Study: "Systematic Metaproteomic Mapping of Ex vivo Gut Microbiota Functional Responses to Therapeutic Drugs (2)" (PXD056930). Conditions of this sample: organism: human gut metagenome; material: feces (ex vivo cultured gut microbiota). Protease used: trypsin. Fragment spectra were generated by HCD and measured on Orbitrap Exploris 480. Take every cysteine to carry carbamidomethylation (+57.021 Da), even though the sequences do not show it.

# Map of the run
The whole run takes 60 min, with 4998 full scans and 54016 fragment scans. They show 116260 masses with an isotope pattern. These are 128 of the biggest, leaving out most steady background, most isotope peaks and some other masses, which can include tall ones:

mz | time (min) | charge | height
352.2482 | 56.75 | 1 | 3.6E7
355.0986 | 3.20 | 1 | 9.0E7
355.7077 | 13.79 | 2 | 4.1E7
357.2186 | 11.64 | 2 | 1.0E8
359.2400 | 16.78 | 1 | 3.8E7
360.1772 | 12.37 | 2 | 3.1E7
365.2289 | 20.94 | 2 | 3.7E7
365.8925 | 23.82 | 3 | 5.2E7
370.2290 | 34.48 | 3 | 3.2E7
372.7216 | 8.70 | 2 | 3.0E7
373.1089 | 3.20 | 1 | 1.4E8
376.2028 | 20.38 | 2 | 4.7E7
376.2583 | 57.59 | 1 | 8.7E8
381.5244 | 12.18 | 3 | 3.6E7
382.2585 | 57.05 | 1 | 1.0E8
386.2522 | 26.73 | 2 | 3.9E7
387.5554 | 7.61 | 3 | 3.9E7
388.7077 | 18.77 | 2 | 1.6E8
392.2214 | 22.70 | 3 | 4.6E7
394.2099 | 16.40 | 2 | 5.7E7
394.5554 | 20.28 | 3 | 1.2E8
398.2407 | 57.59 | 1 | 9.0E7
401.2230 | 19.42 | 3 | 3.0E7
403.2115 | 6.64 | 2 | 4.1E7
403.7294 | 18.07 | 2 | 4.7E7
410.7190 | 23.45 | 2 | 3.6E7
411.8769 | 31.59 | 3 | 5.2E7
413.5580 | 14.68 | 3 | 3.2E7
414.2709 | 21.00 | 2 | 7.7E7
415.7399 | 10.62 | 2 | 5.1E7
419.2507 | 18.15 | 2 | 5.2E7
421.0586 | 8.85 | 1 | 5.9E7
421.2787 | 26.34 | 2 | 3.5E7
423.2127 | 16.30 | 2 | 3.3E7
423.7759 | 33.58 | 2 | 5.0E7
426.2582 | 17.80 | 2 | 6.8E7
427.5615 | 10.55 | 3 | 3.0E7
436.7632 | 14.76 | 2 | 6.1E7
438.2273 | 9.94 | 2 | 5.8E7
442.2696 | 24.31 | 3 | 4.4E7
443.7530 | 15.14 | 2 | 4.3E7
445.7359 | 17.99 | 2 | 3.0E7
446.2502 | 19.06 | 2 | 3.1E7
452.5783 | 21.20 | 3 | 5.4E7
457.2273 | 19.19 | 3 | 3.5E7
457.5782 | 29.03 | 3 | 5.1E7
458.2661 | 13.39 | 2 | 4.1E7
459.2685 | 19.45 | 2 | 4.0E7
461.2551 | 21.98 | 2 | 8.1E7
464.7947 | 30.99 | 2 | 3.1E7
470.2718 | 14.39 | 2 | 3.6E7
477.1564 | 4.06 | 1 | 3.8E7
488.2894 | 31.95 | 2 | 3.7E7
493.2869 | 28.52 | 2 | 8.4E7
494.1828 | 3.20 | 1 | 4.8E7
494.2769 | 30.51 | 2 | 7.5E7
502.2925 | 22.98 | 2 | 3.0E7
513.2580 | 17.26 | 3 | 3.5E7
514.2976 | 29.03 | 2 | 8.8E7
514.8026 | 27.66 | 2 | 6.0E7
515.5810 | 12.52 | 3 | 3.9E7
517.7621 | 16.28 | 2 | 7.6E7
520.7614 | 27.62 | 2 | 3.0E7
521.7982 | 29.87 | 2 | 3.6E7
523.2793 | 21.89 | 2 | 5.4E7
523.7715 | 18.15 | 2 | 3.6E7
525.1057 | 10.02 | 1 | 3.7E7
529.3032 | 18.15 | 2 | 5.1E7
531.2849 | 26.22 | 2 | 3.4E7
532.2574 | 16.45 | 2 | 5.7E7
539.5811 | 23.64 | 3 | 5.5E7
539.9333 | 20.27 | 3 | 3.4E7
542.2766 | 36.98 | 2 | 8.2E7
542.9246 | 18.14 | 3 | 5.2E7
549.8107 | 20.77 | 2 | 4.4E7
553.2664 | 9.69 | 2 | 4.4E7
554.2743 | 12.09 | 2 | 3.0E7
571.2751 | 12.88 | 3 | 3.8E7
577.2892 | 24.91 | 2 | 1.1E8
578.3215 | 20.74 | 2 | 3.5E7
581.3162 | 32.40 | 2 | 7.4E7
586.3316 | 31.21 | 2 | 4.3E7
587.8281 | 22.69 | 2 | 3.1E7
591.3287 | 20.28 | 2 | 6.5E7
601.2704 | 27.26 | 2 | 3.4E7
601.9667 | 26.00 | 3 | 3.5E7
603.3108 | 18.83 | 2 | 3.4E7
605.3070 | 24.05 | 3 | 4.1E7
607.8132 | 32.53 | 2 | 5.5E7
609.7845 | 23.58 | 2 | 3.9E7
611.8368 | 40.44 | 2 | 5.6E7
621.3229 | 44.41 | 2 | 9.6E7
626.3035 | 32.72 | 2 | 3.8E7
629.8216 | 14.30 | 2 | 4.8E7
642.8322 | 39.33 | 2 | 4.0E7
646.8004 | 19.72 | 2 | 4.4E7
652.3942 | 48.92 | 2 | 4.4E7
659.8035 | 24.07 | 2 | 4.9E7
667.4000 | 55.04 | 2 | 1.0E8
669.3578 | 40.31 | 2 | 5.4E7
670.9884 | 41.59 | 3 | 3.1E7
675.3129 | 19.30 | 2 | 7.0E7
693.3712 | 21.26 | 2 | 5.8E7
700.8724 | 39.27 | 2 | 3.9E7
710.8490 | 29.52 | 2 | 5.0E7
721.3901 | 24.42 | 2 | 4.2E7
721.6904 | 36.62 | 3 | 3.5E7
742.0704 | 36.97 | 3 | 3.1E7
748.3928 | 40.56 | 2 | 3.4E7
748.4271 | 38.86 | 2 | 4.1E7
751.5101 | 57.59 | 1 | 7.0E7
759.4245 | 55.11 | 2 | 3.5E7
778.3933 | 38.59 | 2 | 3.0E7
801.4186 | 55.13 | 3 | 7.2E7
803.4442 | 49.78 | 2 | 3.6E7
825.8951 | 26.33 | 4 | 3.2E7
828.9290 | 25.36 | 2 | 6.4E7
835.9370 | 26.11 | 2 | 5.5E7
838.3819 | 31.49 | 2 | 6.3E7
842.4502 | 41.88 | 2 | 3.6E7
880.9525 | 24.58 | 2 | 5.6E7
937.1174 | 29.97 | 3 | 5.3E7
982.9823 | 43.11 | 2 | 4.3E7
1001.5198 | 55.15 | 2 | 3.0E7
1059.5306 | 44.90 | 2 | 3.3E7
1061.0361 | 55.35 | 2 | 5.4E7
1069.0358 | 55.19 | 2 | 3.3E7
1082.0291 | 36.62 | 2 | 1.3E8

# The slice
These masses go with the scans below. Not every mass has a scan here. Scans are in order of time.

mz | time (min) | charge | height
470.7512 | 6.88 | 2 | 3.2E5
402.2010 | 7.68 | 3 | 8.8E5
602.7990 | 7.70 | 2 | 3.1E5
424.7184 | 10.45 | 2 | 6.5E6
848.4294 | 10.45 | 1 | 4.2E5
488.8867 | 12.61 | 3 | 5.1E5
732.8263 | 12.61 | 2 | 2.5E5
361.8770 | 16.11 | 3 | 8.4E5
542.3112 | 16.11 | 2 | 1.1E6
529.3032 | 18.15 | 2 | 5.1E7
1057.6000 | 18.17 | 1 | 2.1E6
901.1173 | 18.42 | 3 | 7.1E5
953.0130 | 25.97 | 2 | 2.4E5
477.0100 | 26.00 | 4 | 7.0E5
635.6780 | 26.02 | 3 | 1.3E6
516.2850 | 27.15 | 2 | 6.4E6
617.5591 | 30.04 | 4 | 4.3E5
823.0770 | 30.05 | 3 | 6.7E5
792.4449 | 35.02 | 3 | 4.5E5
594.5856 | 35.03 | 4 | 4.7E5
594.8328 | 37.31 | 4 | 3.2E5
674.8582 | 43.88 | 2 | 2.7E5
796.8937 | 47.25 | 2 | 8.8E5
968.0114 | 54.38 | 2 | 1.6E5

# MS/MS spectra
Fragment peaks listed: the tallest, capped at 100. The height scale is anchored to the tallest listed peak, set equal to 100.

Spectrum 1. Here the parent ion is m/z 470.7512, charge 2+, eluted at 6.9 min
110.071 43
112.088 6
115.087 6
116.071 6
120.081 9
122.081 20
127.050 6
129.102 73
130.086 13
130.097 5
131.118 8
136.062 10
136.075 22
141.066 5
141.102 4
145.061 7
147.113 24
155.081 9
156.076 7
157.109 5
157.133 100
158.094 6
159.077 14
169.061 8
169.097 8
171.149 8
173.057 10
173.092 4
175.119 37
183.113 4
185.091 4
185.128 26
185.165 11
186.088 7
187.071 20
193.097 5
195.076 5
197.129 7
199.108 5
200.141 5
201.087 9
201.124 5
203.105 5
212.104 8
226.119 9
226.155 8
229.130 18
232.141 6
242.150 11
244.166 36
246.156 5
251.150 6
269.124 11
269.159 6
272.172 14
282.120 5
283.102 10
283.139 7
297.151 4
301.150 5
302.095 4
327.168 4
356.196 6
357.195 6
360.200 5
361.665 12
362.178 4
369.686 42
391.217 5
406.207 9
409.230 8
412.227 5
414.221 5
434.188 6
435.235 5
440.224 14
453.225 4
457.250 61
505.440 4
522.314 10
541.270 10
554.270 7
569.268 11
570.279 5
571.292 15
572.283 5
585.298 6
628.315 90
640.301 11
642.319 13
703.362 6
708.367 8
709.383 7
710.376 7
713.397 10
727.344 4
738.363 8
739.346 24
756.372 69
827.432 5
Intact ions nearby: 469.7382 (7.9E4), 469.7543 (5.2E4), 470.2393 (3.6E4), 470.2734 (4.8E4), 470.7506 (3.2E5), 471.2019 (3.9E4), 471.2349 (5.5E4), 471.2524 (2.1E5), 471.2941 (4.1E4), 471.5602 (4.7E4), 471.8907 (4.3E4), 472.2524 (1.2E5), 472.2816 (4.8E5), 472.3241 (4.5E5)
Peaks accounted for: 175.12 is y1 +R; 246.16 is y2 +A; 360.20 is y3 +N; 457.25 is y4 +P; 229.13 is y4++; 571.29 is y5 +N; 628.32 is y6 +G; 756.37 is y7 +Q; 435.24 is y8++ +L; 185.13 is b2 +AL; 157.11 is y1-H2O; 158.09 is y1-NH3; 440.22 is y4-NH3; 554.27 is y5-NH3; 739.35 is y7-NH3; 157.13 is a2; 269.12 is internal-GNP; 283.14 is internal-PNA; 112.09 is imm R-NH3
Proposed peptides:
#1 ALQGNPNAR (prob. 99%)

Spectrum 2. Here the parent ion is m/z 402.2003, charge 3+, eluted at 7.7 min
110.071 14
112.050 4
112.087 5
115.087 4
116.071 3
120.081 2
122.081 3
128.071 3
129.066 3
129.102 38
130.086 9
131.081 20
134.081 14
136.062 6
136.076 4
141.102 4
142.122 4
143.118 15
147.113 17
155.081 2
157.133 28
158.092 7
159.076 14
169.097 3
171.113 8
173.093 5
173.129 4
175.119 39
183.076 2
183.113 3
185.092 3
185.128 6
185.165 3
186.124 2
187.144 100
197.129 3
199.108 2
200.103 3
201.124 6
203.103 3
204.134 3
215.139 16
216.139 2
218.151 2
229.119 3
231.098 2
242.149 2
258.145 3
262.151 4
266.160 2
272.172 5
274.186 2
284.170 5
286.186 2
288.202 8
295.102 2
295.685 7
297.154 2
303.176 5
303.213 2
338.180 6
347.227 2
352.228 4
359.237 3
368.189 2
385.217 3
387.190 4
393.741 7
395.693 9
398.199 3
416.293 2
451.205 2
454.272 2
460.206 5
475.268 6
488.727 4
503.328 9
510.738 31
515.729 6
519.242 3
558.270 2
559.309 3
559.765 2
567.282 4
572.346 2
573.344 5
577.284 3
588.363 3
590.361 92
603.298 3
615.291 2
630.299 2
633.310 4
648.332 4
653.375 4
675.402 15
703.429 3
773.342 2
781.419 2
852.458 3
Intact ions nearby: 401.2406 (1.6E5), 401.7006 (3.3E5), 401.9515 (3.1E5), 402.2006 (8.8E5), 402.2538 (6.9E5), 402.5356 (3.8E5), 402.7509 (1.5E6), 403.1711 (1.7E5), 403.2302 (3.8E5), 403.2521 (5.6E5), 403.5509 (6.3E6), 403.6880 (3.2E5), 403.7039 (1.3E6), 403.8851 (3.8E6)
Peaks accounted for: 175.12 is y1 +R; 303.18 is y3 +AG; 519.24 is y5 +SE; 338.18 is y6++ +R; 395.69 is y7++ +D; 460.21 is y8++ +E; 510.74 is y9++ +T; 567.28 is y10++ +L; 185.13 is b2 +AL; 387.19 is b7++; 158.09 is y1-NH3; 773.34 is y7-NH3; 451.21 is y8-H2O++; 558.27 is y10-H2O++; 157.13 is a2; 112.09 is imm R-NH3
Proposed peptides:
#1 ALTEDRSEAGR (prob. 99%)

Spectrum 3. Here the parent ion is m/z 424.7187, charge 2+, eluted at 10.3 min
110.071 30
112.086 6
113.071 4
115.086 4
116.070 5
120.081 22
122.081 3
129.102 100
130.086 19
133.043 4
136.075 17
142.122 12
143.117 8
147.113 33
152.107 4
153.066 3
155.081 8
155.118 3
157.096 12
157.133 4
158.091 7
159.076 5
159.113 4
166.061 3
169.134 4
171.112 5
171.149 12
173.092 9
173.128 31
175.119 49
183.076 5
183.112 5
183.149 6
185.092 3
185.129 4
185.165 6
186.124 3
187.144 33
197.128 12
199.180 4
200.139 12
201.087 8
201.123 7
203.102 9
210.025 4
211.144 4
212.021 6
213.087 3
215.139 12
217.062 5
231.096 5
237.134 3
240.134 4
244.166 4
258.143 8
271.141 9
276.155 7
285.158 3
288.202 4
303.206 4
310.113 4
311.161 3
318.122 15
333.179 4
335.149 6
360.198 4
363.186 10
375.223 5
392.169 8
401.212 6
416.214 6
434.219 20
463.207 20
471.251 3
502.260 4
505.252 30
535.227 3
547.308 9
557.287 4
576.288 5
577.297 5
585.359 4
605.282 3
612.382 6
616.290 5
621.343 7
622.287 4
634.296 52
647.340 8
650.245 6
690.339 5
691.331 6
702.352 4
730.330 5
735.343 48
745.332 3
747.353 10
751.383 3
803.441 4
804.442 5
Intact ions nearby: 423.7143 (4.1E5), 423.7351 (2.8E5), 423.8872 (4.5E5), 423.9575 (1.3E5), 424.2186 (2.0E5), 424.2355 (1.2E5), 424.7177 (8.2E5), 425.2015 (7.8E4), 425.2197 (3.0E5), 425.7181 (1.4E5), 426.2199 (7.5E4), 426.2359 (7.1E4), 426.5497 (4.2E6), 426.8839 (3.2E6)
Peaks accounted for: 175.12 is y1 +R; 335.15 is y2 +C; 392.17 is y3 +G; 463.21 is y4 +A; 576.29 is y5 +I; 690.34 is y6 +N; 747.35 is y7 +G; 157.10 is b2 +VG; 271.14 is b3 +N; 158.09 is y1-NH3; 318.12 is y2-NH3; 730.33 is y7-NH3; 129.10 is a2; 112.09 is imm R-NH3; 133.04 is imm C(cam); 577.30 is y5 iso1
Proposed peptides:
#1 VGNIAGCR via the M+2 peak (prob. 98%)
Further peaks fit a co-eluting peptide: ITEAVCR, charge 2, m/z 424.72; its peaks: 215.14 is b2; 434.22 is y3; 505.25 is y4; 634.30 is y5; 735.34 is y6

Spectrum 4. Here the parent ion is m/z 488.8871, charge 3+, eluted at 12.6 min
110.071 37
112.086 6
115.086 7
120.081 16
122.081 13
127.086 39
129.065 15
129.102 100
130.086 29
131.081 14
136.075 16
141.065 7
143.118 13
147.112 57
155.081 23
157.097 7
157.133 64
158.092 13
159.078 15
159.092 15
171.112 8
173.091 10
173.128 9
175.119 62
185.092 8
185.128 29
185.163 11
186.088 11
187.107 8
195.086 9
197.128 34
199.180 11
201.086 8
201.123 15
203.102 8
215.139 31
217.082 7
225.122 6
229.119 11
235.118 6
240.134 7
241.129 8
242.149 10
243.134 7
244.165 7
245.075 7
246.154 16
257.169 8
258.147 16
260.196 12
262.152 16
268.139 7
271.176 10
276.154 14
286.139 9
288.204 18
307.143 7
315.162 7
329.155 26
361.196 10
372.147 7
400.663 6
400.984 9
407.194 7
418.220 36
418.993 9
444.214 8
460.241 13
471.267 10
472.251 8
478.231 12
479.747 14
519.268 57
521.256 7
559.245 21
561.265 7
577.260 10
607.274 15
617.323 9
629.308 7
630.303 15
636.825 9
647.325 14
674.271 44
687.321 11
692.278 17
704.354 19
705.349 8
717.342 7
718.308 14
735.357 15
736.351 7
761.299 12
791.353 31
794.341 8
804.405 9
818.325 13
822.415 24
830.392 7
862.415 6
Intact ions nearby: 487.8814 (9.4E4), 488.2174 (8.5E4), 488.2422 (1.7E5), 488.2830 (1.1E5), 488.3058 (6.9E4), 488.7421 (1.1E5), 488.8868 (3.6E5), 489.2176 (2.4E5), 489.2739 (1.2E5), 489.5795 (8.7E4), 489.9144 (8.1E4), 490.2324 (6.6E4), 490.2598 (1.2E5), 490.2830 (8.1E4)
Peaks accounted for: 175.12 is y1 +R; 361.20 is y2 +W; 418.22 is y3 +G; 519.27 is y4 +T; 647.33 is y5 +Q; 704.35 is y6 +G; 158.09 is b3++ +TRG; 444.21 is b4 +E; 559.25 is b5 +D; 674.27 is b6 +D; 761.30 is b7 +S; 818.33 is b8 +G; 629.31 is y5-H2O; 630.30 is y5-NH3; 315.16 is y5-H2O++; 687.32 is y6-NH3; 241.13 is b2-NH3; 372.15 is b7-H2O++; 400.66 is b8-H2O++; 112.09 is imm R-NH3; 159.09 is imm W
Proposed peptides:
#1 TRGEDDSGQTGWR (prob. 99%)

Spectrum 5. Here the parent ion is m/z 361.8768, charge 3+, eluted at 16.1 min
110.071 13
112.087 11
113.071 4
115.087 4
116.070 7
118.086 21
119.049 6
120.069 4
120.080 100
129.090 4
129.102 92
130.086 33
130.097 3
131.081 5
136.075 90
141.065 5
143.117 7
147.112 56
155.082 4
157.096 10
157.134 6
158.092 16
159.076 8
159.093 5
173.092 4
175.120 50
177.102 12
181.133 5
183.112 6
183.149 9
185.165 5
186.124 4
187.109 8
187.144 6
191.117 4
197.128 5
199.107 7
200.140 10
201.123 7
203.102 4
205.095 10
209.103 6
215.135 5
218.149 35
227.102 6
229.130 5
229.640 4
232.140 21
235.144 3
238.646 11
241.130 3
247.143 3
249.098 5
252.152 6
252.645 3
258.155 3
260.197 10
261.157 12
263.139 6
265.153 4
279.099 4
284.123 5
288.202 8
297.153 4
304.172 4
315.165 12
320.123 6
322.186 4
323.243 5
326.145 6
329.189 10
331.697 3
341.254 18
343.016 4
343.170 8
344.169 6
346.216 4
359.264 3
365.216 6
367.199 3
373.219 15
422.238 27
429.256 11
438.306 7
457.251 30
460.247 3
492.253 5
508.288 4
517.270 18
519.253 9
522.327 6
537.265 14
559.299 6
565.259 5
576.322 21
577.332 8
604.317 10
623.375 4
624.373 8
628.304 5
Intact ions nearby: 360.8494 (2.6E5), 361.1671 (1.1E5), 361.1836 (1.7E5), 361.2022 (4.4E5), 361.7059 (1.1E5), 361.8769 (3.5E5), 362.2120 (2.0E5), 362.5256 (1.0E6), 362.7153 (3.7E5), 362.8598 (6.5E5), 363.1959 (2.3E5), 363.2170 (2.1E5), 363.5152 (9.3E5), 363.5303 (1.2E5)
Peaks accounted for: 175.12 is y1 +R; 232.14 is y2 +G; 460.25 is y4 +VE; 517.27 is y5 +G; 341.25 is b3 +KLV; 438.31 is b4 +P; 624.37 is b6 +EG; 158.09 is y1-NH3; 343.17 is y3-H2O; 628.30 is y6-H2O; 323.24 is b3-H2O; 304.17 is b6-NH3++; 112.09 is imm R-NH3
Proposed peptides:
#1 KLVPEGVEGR (prob. 90%)

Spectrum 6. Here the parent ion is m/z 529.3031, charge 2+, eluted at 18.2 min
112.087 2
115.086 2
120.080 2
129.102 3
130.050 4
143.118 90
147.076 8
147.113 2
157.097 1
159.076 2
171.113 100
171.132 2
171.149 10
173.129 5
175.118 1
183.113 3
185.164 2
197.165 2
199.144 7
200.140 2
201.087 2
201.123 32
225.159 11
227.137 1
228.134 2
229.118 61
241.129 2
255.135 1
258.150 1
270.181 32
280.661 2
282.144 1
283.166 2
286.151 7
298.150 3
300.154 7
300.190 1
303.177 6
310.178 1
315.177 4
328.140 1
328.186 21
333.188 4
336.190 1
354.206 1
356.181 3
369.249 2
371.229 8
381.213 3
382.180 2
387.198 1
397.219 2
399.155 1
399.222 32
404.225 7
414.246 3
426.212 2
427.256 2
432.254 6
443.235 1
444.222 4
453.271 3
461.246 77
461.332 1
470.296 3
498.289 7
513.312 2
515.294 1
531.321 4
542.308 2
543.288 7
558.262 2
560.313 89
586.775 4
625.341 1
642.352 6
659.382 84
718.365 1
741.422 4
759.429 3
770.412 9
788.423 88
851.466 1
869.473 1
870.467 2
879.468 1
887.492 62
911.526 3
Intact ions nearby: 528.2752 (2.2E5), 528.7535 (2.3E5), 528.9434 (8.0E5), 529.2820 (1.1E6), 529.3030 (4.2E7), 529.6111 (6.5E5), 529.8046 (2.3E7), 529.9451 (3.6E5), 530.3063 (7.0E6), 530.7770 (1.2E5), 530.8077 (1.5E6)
Peaks accounted for: 147.08 is y1 +Q; 303.18 is y2 +R; 404.23 is y3 +T; 461.25 is y4 +G; 560.31 is y5 +V; 280.66 is y5++; 659.38 is y6 +V; 788.42 is y7 +E; 887.49 is y8 +V; 171.11 is b2 +AV; 270.18 is b3 +V; 399.22 is b4 +E; 498.29 is b5 +V; 911.53 is b9; 130.05 is y1-NH3; 286.15 is y2-NH3; 387.20 is y3-NH3; 443.24 is y4-H2O; 444.22 is y4-NH3; 542.31 is y5-H2O; 543.29 is y5-NH3; 642.35 is y6-NH3; 770.41 is y7-H2O; 870.47 is y8-NH3; 381.21 is b4-H2O; 143.12 is a2; 371.23 is a4; 470.30 is a5; 129.10 is internal-VG-CO; 157.10 is internal-VG; 159.08 is internal-GT; 171.15 is internal-VV-CO; 199.14 is internal-VV; 201.12 is internal-VE-CO; 229.12 is internal-VE; 310.18 is internal-VVE-H2O; 315.18 is internal-GTR; 328.19 is internal-VVE; 414.25 is internal-VGTR; 427.26 is internal-VVEV; 112.09 is imm R-NH3
Proposed peptides:
#1 AVVEVVGTRQ (prob. 99%)

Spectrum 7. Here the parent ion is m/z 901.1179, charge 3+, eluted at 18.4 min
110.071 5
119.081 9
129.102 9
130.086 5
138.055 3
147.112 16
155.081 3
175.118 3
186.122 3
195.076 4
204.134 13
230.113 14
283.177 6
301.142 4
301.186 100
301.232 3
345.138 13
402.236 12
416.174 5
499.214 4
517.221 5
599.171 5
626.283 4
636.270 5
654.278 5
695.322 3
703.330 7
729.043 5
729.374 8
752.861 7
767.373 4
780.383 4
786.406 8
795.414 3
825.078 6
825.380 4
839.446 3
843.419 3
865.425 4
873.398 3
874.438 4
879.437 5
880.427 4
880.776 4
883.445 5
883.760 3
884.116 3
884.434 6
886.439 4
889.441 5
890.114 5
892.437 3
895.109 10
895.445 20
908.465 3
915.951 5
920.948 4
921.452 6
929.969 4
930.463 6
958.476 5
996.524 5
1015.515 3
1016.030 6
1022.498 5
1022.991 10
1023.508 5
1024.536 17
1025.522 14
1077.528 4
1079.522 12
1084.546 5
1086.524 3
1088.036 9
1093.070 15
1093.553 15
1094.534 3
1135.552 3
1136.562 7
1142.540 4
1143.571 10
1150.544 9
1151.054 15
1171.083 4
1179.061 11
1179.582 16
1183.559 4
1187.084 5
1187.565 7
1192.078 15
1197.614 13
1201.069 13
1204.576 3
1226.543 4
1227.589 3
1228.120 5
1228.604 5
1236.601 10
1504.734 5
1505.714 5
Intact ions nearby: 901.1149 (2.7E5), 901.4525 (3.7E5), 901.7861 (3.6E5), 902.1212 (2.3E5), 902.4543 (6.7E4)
Peaks accounted for: none
Proposed peptides: none found

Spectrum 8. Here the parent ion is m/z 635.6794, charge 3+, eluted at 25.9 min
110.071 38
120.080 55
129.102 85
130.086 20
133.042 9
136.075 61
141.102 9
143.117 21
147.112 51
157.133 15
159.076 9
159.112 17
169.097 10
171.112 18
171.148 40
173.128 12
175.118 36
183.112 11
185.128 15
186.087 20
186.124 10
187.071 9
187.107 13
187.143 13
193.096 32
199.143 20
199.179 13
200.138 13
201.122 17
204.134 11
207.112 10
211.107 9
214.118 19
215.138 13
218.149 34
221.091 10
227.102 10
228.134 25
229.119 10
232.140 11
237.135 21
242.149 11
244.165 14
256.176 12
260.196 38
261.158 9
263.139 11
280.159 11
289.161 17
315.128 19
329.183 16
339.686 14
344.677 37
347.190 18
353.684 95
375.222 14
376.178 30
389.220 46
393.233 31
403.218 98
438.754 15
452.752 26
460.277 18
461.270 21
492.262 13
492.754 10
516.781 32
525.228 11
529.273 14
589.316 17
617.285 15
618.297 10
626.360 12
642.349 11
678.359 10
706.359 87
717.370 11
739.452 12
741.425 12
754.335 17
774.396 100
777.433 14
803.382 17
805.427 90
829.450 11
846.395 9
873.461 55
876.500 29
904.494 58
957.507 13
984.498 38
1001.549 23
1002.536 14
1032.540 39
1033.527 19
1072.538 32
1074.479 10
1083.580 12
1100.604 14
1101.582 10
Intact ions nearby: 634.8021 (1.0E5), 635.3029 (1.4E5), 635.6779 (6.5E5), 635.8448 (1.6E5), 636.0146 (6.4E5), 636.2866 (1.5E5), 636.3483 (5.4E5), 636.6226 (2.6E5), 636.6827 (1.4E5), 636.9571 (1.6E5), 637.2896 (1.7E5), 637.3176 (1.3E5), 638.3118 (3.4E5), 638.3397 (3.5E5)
Peaks accounted for: 147.11 is y1 +K; 218.15 is y2 +A; 347.19 is y3 +E; 460.28 is y4 +L; 589.32 is y5 +E; 717.37 is y6 +Q; 774.40 is y7 +G; 873.46 is y8 +V; 256.18 is b2 +VR; 393.23 is b3 +H; 289.16 is b5++ +PS; 706.36 is b6 +E; 353.68 is b6++; 805.43 is b7 +V; 403.22 is b7++; 904.49 is b8 +V; 452.75 is b8++; 516.78 is b9++ +Q; 129.10 is y1-H2O; 130.09 is y1-NH3; 200.14 is y2-H2O; 201.12 is y2-NH3; 329.18 is y3-H2O; 984.50 is y9-NH3; 492.26 is y9-H2O++; 492.75 is y9-NH3++; 120.08 is b2-NH3++; 375.22 is b3-H2O; 237.14 is b4-NH3++; 280.16 is b5-H2O++; 344.68 is b6-H2O++; 777.43 is a7; 876.50 is a8; 171.15 is internal-VV-CO; 186.09 is internal-GQ; 199.14 is internal-VV; 211.11 is internal-EV-H2O; 228.13 is internal-VQ; 229.12 is internal-EV; 315.13 is internal-GQE; 110.07 is imm H
Proposed peptides:
#1 VRHPSEVVQVGQELEAK (prob. 99%)

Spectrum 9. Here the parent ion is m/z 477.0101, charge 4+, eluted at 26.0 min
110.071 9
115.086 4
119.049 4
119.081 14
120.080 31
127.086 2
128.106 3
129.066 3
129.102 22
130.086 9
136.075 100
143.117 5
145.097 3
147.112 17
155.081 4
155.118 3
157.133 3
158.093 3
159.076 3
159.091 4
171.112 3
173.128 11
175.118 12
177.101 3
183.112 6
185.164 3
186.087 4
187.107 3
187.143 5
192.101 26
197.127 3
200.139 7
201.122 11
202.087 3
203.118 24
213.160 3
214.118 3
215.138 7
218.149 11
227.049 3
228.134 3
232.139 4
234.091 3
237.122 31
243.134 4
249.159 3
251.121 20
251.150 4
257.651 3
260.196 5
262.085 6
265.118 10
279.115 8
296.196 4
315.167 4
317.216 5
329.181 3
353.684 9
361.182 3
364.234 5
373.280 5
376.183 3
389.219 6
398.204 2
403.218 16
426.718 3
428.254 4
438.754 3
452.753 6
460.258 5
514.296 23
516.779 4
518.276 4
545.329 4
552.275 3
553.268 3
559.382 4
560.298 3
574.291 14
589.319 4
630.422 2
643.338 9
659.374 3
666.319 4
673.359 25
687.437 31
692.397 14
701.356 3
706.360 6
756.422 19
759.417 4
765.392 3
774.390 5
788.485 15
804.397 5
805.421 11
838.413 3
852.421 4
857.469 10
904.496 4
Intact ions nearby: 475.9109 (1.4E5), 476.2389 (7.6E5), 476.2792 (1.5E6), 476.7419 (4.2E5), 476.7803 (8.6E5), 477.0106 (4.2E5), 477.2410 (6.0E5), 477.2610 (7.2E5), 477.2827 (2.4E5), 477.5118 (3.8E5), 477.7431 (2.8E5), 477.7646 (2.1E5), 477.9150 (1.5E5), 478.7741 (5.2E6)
The same neutral mass as scan 8, in a different charge state and at about the same time. Shared peaks include that scan's b7++, b8, b8++, b9++, y1, y2, y5 and y7.
Peaks accounted for: 147.11 is y1 +K; 218.15 is y2 +A; 589.32 is y5 +ELE; 774.39 is y7 +GQ; 706.36 is b6; 353.68 is b6++; 805.42 is b7 +V; 403.22 is b7++; 904.50 is b8 +V; 452.75 is b8++; 516.78 is b9++ +Q; 129.10 is y1-H2O; 130.09 is y1-NH3; 200.14 is y2-H2O; 201.12 is y2-NH3; 329.18 is y3-H2O; 120.08 is b2-NH3++; 110.07 is imm H
Proposed peptides:
#1 VRHPSEVVQVGQELEAK (prob. 99%)

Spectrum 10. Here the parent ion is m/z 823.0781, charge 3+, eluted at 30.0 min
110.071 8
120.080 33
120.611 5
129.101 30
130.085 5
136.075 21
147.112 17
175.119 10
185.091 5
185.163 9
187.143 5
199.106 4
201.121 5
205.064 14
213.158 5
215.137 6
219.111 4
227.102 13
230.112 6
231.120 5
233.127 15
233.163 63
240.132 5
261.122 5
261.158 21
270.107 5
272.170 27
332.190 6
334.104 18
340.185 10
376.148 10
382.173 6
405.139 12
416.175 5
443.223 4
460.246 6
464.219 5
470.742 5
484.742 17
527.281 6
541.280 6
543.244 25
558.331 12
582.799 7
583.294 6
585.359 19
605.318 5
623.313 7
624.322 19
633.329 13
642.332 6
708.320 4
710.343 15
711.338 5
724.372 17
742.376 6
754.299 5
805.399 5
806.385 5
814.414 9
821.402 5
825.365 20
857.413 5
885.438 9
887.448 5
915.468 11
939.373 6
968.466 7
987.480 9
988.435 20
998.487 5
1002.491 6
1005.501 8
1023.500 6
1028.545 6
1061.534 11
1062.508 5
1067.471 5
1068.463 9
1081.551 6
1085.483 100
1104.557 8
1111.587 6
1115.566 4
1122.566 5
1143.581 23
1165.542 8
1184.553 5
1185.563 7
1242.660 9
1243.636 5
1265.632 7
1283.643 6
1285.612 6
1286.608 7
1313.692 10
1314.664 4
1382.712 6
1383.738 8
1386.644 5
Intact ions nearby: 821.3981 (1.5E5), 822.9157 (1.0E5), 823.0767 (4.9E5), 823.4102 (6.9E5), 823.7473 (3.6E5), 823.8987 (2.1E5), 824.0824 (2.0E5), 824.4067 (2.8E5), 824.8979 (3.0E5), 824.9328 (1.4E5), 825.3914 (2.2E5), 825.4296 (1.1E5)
Peaks accounted for: 147.11 is y1 +K; 332.19 is y3 +NA; 460.25 is y4 +Q; 623.31 is y5 +Y; 710.34 is y6 +S; 825.37 is y7 +D; 988.44 is y8 +Y; 1085.48 is y9 +P; 543.24 is y9++; 1184.55 is y10 +V; 1285.61 is y11 +T; 1386.64 is y12 +T; 261.16 is b2 +FI; 605.32 is b5 +TDK; 742.38 is b6 +H; 968.47 is b8 +PE; 484.74 is b8++; 1081.55 is b9 +I; 541.28 is b9++; 1283.64 is b11 +TT; 642.33 is b11++; 1382.71 is b12 +V; 129.10 is y1-H2O; 130.09 is y1-NH3; 201.12 is y2-NH3; 443.22 is y4-NH3; 1067.47 is y9-H2O; 1068.46 is y9-NH3; 806.39 is y14-NH3++; 987.48 is y17-NH3++; 724.37 is b6-H2O; 582.80 is b10-H2O++; 583.29 is b10-NH3++; 1265.63 is b11-H2O; 633.33 is b11-H2O++; 233.16 is a2; 187.14 is internal-IT-CO; 199.11 is internal-PE-CO; 215.14 is internal-IT; 227.10 is internal-PE; 233.13 is internal-PY-CO; 261.12 is internal-PY; 340.19 is internal-PEI; 376.15 is internal-PYD; 754.30 is internal-PYDSYQ; 110.07 is imm H; 120.08 is imm F; 136.08 is imm Y; 1185.56 is y10 iso1; 1286.61 is y11 iso1
Proposed peptides:
#1 FITDKHPEITTVPYDSYQNAK (prob. 99%)
Further peaks fit a co-eluting peptide: M[Oxidation]GEAVDLTNDPELVK, charge 2, m/z 823.90; its peaks: 205.06 is b2; 334.10 is b3; 405.14 is b4; 585.36 is y5; 915.47 is y8; 1143.58 is y10; 1313.69 is y12

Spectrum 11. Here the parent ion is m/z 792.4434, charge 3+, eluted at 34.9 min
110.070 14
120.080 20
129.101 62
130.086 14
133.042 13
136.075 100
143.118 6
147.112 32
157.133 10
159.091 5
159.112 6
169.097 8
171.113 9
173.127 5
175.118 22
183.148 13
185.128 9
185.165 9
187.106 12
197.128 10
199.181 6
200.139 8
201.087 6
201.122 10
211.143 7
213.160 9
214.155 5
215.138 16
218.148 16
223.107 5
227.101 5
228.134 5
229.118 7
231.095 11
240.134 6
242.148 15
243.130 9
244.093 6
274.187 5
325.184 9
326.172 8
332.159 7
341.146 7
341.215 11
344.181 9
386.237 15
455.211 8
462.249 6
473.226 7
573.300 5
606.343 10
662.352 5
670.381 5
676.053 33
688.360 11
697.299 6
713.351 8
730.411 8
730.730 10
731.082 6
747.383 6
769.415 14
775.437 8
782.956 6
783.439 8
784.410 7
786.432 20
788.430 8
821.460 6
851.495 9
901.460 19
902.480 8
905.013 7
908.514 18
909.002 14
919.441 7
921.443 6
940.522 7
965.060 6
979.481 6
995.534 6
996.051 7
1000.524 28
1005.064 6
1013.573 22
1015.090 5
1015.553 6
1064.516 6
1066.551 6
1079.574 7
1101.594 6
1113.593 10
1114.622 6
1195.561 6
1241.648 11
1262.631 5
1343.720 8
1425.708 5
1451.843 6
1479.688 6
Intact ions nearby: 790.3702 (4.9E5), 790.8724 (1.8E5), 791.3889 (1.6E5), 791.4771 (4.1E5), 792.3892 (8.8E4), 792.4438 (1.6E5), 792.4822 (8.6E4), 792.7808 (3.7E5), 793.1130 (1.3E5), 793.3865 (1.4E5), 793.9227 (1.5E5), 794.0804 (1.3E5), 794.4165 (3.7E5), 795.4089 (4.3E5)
Peaks accounted for: 147.11 is y1 +K; 218.15 is y2 +A; 386.24 is y4 +PA; 1451.84 is y14; 782.96 is y15++ +I; 851.50 is y16++ +H; 908.51 is y17++ +N; 965.06 is y18++ +I; 1013.57 is y19++ +P; 676.05 is y19+++; 730.41 is y20+++ +Y; 187.11 is b2 +VS; 995.53 is b18++; 1079.57 is b20++ +PA; 129.10 is y1-H2O; 130.09 is y1-NH3; 200.14 is y2-H2O; 201.12 is y2-NH3; 1005.06 is y19-NH3++; 169.10 is b2-H2O; 332.16 is b3-H2O; 1262.63 is b11-NH3; 159.11 is a2; 786.43 is precursor-H2O+++; 240.13 is internal-APA; 325.18 is internal-PIN; 110.07 is imm H; 136.08 is imm Y
Proposed peptides:
#1 VSYPINHIQNIVRPISSAPAAK (prob. 90%)

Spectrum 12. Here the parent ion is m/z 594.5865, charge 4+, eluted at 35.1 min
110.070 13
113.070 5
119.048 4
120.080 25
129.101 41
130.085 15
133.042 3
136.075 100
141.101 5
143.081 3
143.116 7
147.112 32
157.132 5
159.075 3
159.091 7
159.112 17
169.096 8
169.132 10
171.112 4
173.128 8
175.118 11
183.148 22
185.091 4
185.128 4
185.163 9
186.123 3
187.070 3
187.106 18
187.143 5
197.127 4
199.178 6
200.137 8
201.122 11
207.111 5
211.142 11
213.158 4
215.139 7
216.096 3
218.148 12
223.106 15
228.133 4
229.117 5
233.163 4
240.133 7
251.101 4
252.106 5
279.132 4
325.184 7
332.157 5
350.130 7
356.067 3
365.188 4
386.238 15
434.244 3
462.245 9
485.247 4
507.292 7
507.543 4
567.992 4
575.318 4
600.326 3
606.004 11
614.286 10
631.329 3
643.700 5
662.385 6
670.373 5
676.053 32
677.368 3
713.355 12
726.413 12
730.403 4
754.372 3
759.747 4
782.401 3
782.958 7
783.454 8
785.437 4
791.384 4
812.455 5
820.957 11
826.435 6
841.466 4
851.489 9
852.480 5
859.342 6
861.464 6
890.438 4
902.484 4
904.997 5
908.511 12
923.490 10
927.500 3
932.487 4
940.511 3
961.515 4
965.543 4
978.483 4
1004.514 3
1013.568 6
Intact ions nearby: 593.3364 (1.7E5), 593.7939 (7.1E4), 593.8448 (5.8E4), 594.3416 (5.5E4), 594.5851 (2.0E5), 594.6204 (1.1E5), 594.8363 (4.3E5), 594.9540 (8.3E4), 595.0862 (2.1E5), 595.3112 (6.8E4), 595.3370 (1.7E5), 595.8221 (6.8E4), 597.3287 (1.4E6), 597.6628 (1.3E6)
Same neutral mass as scan 11, at another charge and at about the same time. Shared peaks include that scan's y2, y4, y15++, y16++, y17++, y19++, y19+++ and y20+++.
Peaks accounted for: 147.11 is y1 +K; 218.15 is y2 +A; 386.24 is y4 +PA; 631.33 is y7 +SSA; 841.47 is y9 +PI; 662.39 is y13++; 726.41 is y14++ +Q; 782.96 is y15++ +I; 851.49 is y16++ +H; 567.99 is y16+++; 908.51 is y17++ +N; 606.00 is y17+++; 643.70 is y18+++ +I; 1013.57 is y19++ +P; 676.05 is y19+++; 507.29 is y19++++; 730.40 is y20+++ +Y; 187.11 is b2 +VS; 129.10 is y1-H2O; 130.09 is y1-NH3; 200.14 is y2-H2O; 201.12 is y2-NH3; 169.10 is b2-H2O; 332.16 is b3-H2O; 159.11 is a2; 143.08 is internal-AA; 159.08 is internal-SA; 183.15 is internal-PI-CO; 185.16 is internal-IV-CO; 211.14 is internal-PI; 213.16 is internal-IV; 223.11 is internal-SY-CO; 228.13 is internal-IN; 240.13 is internal-APA; 251.10 is internal-SY; 252.11 is internal-NH; 325.18 is internal-PIN; 365.19 is internal-INH; 462.25 is internal-PINH; 110.07 is imm H; 136.08 is imm Y; 507.54 is y19++++ iso1; 783.45 is y15++ iso1
Proposed peptides:
#1 VSYPINHIQNIVRPISSAPAAK (prob. 99%)

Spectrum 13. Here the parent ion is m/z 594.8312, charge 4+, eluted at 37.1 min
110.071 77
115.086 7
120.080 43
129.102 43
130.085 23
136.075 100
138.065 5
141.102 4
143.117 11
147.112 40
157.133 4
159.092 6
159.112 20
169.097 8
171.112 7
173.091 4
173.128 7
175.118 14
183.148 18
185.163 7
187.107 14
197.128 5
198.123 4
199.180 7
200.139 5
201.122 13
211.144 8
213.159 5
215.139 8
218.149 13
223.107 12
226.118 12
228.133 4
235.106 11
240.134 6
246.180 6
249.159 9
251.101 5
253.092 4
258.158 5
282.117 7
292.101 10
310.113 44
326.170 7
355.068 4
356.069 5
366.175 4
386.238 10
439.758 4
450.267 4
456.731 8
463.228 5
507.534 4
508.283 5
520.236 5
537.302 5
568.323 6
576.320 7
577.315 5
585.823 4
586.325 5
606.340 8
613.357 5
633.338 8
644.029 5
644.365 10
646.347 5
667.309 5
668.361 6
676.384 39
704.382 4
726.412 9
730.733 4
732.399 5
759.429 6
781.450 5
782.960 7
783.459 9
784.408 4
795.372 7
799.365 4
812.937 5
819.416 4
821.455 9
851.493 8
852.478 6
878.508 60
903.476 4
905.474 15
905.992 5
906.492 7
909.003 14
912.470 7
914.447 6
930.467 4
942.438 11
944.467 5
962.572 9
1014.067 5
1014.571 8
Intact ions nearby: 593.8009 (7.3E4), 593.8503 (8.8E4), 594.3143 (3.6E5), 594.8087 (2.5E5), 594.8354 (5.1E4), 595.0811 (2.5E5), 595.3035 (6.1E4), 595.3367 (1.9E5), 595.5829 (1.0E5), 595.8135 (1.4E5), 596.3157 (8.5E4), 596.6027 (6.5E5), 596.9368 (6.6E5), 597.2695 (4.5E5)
Peaks accounted for: 147.11 is y1 +K; 218.15 is y2 +A; 386.24 is y4 +PA; 726.41 is y14++; 782.96 is y15++ +I; 851.49 is y16++ +H; 909.00 is y17++ +D; 606.34 is y17+++; 644.03 is y18+++ +I; 1014.07 is y19++ +P; 676.38 is y19+++; 507.53 is y19++++; 730.73 is y20+++ +Y; 187.11 is b2 +VS; 129.10 is y1-H2O; 130.09 is y1-NH3; 200.14 is y2-H2O; 201.12 is y2-NH3; 169.10 is b2-H2O; 159.11 is a2; 240.13 is internal-APA; 326.17 is internal-PID; 366.18 is internal-IDH; 463.23 is internal-PIDH; 110.07 is imm H; 136.08 is imm Y; 644.37 is y18+++ iso1; 783.46 is y15++ iso1; 1014.57 is y19++ iso1
Proposed peptides:
#1 VSYPIDHIQNIVRPISSAPAAK (prob. 85%)
#2 anything else (prob. 15%)

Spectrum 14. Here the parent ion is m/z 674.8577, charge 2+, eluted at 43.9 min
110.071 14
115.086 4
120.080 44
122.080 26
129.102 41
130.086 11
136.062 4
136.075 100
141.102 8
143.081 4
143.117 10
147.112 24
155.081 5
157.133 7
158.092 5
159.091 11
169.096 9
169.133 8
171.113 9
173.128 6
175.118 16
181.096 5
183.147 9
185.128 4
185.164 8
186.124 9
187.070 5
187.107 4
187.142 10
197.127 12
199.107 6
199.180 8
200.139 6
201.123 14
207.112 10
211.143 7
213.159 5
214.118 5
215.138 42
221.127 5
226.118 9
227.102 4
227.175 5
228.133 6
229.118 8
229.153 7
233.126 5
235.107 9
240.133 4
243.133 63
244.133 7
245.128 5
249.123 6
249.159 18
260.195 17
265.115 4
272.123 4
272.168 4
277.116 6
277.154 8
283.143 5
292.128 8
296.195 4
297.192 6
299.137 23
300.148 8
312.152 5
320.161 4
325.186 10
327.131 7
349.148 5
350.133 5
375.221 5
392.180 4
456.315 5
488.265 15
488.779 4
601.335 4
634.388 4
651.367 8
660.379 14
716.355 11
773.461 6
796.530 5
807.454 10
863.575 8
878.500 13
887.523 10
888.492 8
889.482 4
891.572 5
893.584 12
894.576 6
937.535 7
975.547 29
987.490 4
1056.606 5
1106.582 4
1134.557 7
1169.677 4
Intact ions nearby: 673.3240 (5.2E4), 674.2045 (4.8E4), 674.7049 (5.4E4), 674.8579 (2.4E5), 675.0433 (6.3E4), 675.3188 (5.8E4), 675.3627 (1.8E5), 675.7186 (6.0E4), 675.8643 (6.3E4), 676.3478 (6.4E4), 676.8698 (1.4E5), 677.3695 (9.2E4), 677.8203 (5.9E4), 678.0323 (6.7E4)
Peaks accounted for: 147.11 is y1 +K; 260.20 is y2 +I; 375.22 is y3 +D; 651.37 is y5 +YI; 807.45 is y7 +GV; 878.50 is y8 +A; 975.55 is y9 +P; 1106.58 is y10 +M; 243.13 is b2 +IE; 129.10 is y1-H2O; 130.09 is y1-NH3; 215.14 is a2; 226.12 is internal-PAG; 228.13 is internal-AGV; 320.16 is internal-GVY; 325.19 is internal-PAGV; 392.18 is internal-YID; 601.34 is internal-PAGVYI; 136.08 is imm Y
Proposed peptides:
#1 IEMPAGVYIDIK (prob. 90%)

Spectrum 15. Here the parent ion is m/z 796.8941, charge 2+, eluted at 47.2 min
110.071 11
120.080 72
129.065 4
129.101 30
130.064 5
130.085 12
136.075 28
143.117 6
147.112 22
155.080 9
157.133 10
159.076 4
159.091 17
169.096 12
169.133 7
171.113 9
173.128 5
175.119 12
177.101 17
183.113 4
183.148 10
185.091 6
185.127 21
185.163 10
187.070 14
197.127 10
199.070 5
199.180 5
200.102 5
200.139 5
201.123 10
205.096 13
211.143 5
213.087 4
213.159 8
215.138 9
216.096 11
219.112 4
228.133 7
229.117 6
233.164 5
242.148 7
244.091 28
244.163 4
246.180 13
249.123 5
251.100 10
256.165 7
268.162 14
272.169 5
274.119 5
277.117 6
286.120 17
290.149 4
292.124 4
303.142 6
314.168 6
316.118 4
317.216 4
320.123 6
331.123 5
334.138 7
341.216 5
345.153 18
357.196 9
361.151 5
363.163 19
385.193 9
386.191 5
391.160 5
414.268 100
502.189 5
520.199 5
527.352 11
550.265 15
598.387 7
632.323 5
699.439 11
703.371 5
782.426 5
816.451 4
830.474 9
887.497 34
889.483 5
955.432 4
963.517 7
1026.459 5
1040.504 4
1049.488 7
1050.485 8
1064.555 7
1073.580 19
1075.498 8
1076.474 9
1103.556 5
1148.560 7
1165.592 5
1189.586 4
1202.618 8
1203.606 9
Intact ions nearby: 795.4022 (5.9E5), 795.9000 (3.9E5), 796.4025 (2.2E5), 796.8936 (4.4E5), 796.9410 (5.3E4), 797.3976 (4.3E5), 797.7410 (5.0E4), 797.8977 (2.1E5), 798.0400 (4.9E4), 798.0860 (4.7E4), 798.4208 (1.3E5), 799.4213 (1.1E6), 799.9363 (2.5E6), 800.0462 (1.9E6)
Peaks accounted for: 147.11 is y1 +K; 246.18 is y2 +V; 317.22 is y3 +A; 414.27 is y4 +P; 527.35 is y5 +L; 598.39 is y6 +A; 699.44 is y7 +T; 830.47 is y8 +M; 887.50 is y9 +G; 1073.58 is y10 +W; 1202.62 is y11 +E; 187.07 is b2 +AD; 244.09 is b3 +G; 391.16 is b4 +F; 520.20 is b5 +E; 129.10 is y1-H2O; 130.09 is y1-NH3; 341.22 is y7-H2O++; 502.19 is b5-H2O; 159.08 is a2; 216.10 is a3; 363.16 is a4; 268.16 is internal-PAV; 320.12 is internal-DGF; 334.14 is internal-GFE; 361.15 is internal-GMTA; 120.08 is imm F; 159.09 is imm W
Proposed peptides:
#1 ADGFEWGMTALPAVK (prob. 99%)

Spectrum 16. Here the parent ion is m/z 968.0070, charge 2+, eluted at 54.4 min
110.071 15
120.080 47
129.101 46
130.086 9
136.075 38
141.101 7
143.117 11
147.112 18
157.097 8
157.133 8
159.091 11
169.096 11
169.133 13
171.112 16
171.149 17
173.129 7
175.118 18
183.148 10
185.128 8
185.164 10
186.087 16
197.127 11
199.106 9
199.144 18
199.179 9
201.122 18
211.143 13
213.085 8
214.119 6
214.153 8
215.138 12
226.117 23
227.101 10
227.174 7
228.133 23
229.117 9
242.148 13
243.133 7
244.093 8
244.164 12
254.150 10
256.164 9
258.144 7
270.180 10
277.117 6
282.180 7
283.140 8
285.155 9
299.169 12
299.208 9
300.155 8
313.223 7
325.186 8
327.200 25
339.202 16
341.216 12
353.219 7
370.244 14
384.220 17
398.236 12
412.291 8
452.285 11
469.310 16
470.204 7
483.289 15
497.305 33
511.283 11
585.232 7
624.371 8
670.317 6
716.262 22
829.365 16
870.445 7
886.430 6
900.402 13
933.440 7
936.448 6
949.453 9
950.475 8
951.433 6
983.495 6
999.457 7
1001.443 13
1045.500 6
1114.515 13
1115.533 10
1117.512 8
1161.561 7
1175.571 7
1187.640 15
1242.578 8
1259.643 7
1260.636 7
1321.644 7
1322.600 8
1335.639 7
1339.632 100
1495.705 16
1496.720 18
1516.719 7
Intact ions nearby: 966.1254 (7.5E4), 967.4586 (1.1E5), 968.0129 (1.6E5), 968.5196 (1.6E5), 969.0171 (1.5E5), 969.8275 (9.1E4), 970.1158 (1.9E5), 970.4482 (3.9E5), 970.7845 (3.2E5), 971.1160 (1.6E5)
Peaks accounted for: 147.11 is y1 +K; 470.20 is y3 +CY; 585.23 is y4 +D; 716.26 is y5 +M; 829.37 is y6 +I; 900.40 is y7 +A; 1001.44 is y8 +T; 1114.52 is y9 +I; 1242.58 is y10 +Q; 1339.63 is y11 +P; 670.32 is y11++; 1495.71 is y13 +GV; 199.14 is b2 +VV; 270.18 is b3 +A; 327.20 is b4 +G; 497.31 is b6 +IG; 129.10 is y1-H2O; 130.09 is y1-NH3; 1321.64 is y11-H2O; 1322.60 is y11-NH3; 171.15 is a2; 299.21 is a4; 469.31 is a6; 228.13 is internal-VAG; 242.15 is internal-AGI; 254.15 is internal-GVP; 299.17 is internal-AGIG; 325.19 is internal-VPQ; 339.20 is internal-PQI; 341.22 is internal-VAGI; 511.28 is internal-PQITA; 624.37 is internal-PQITAI; 136.08 is imm Y; 1496.72 is y13 iso1
Proposed peptides:
#1 VVAGIGVPQITAIMDCYK (prob. 99%)

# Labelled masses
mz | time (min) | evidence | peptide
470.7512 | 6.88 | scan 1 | ALQGNPNAR
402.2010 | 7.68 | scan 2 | ALTEDRSEAGR
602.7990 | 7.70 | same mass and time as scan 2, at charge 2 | ALTEDRSEAGR
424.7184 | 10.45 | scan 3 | VGNIAGCR via the M+2 peak
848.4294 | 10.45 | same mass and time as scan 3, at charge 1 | VGNIAGCR via the M+2 peak
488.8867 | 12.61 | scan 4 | TRGEDDSGQTGWR
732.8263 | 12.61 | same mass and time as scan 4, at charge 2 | TRGEDDSGQTGWR
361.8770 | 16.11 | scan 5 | KLVPEGVEGR
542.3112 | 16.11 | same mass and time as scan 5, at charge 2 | KLVPEGVEGR
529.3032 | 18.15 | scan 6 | AVVEVVGTRQ
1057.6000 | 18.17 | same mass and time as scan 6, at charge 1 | AVVEVVGTRQ
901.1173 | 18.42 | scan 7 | unknown
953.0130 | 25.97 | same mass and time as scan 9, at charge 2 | VRHPSEVVQVGQELEAK
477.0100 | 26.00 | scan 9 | VRHPSEVVQVGQELEAK
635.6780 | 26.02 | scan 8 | VRHPSEVVQVGQELEAK
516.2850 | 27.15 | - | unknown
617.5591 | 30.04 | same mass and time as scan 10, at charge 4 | FITDKHPEITTVPYDSYQNAK
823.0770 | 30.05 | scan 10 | FITDKHPEITTVPYDSYQNAK
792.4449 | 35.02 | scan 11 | VSYPINHIQNIVRPISSAPAAK
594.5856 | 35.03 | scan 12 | VSYPINHIQNIVRPISSAPAAK
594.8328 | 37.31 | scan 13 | VSYPIDHIQNIVRPISSAPAAK
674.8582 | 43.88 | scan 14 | IEMPAGVYIDIK
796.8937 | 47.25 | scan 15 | ADGFEWGMTALPAVK
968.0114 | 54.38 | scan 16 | VVAGIGVPQITAIMDCYK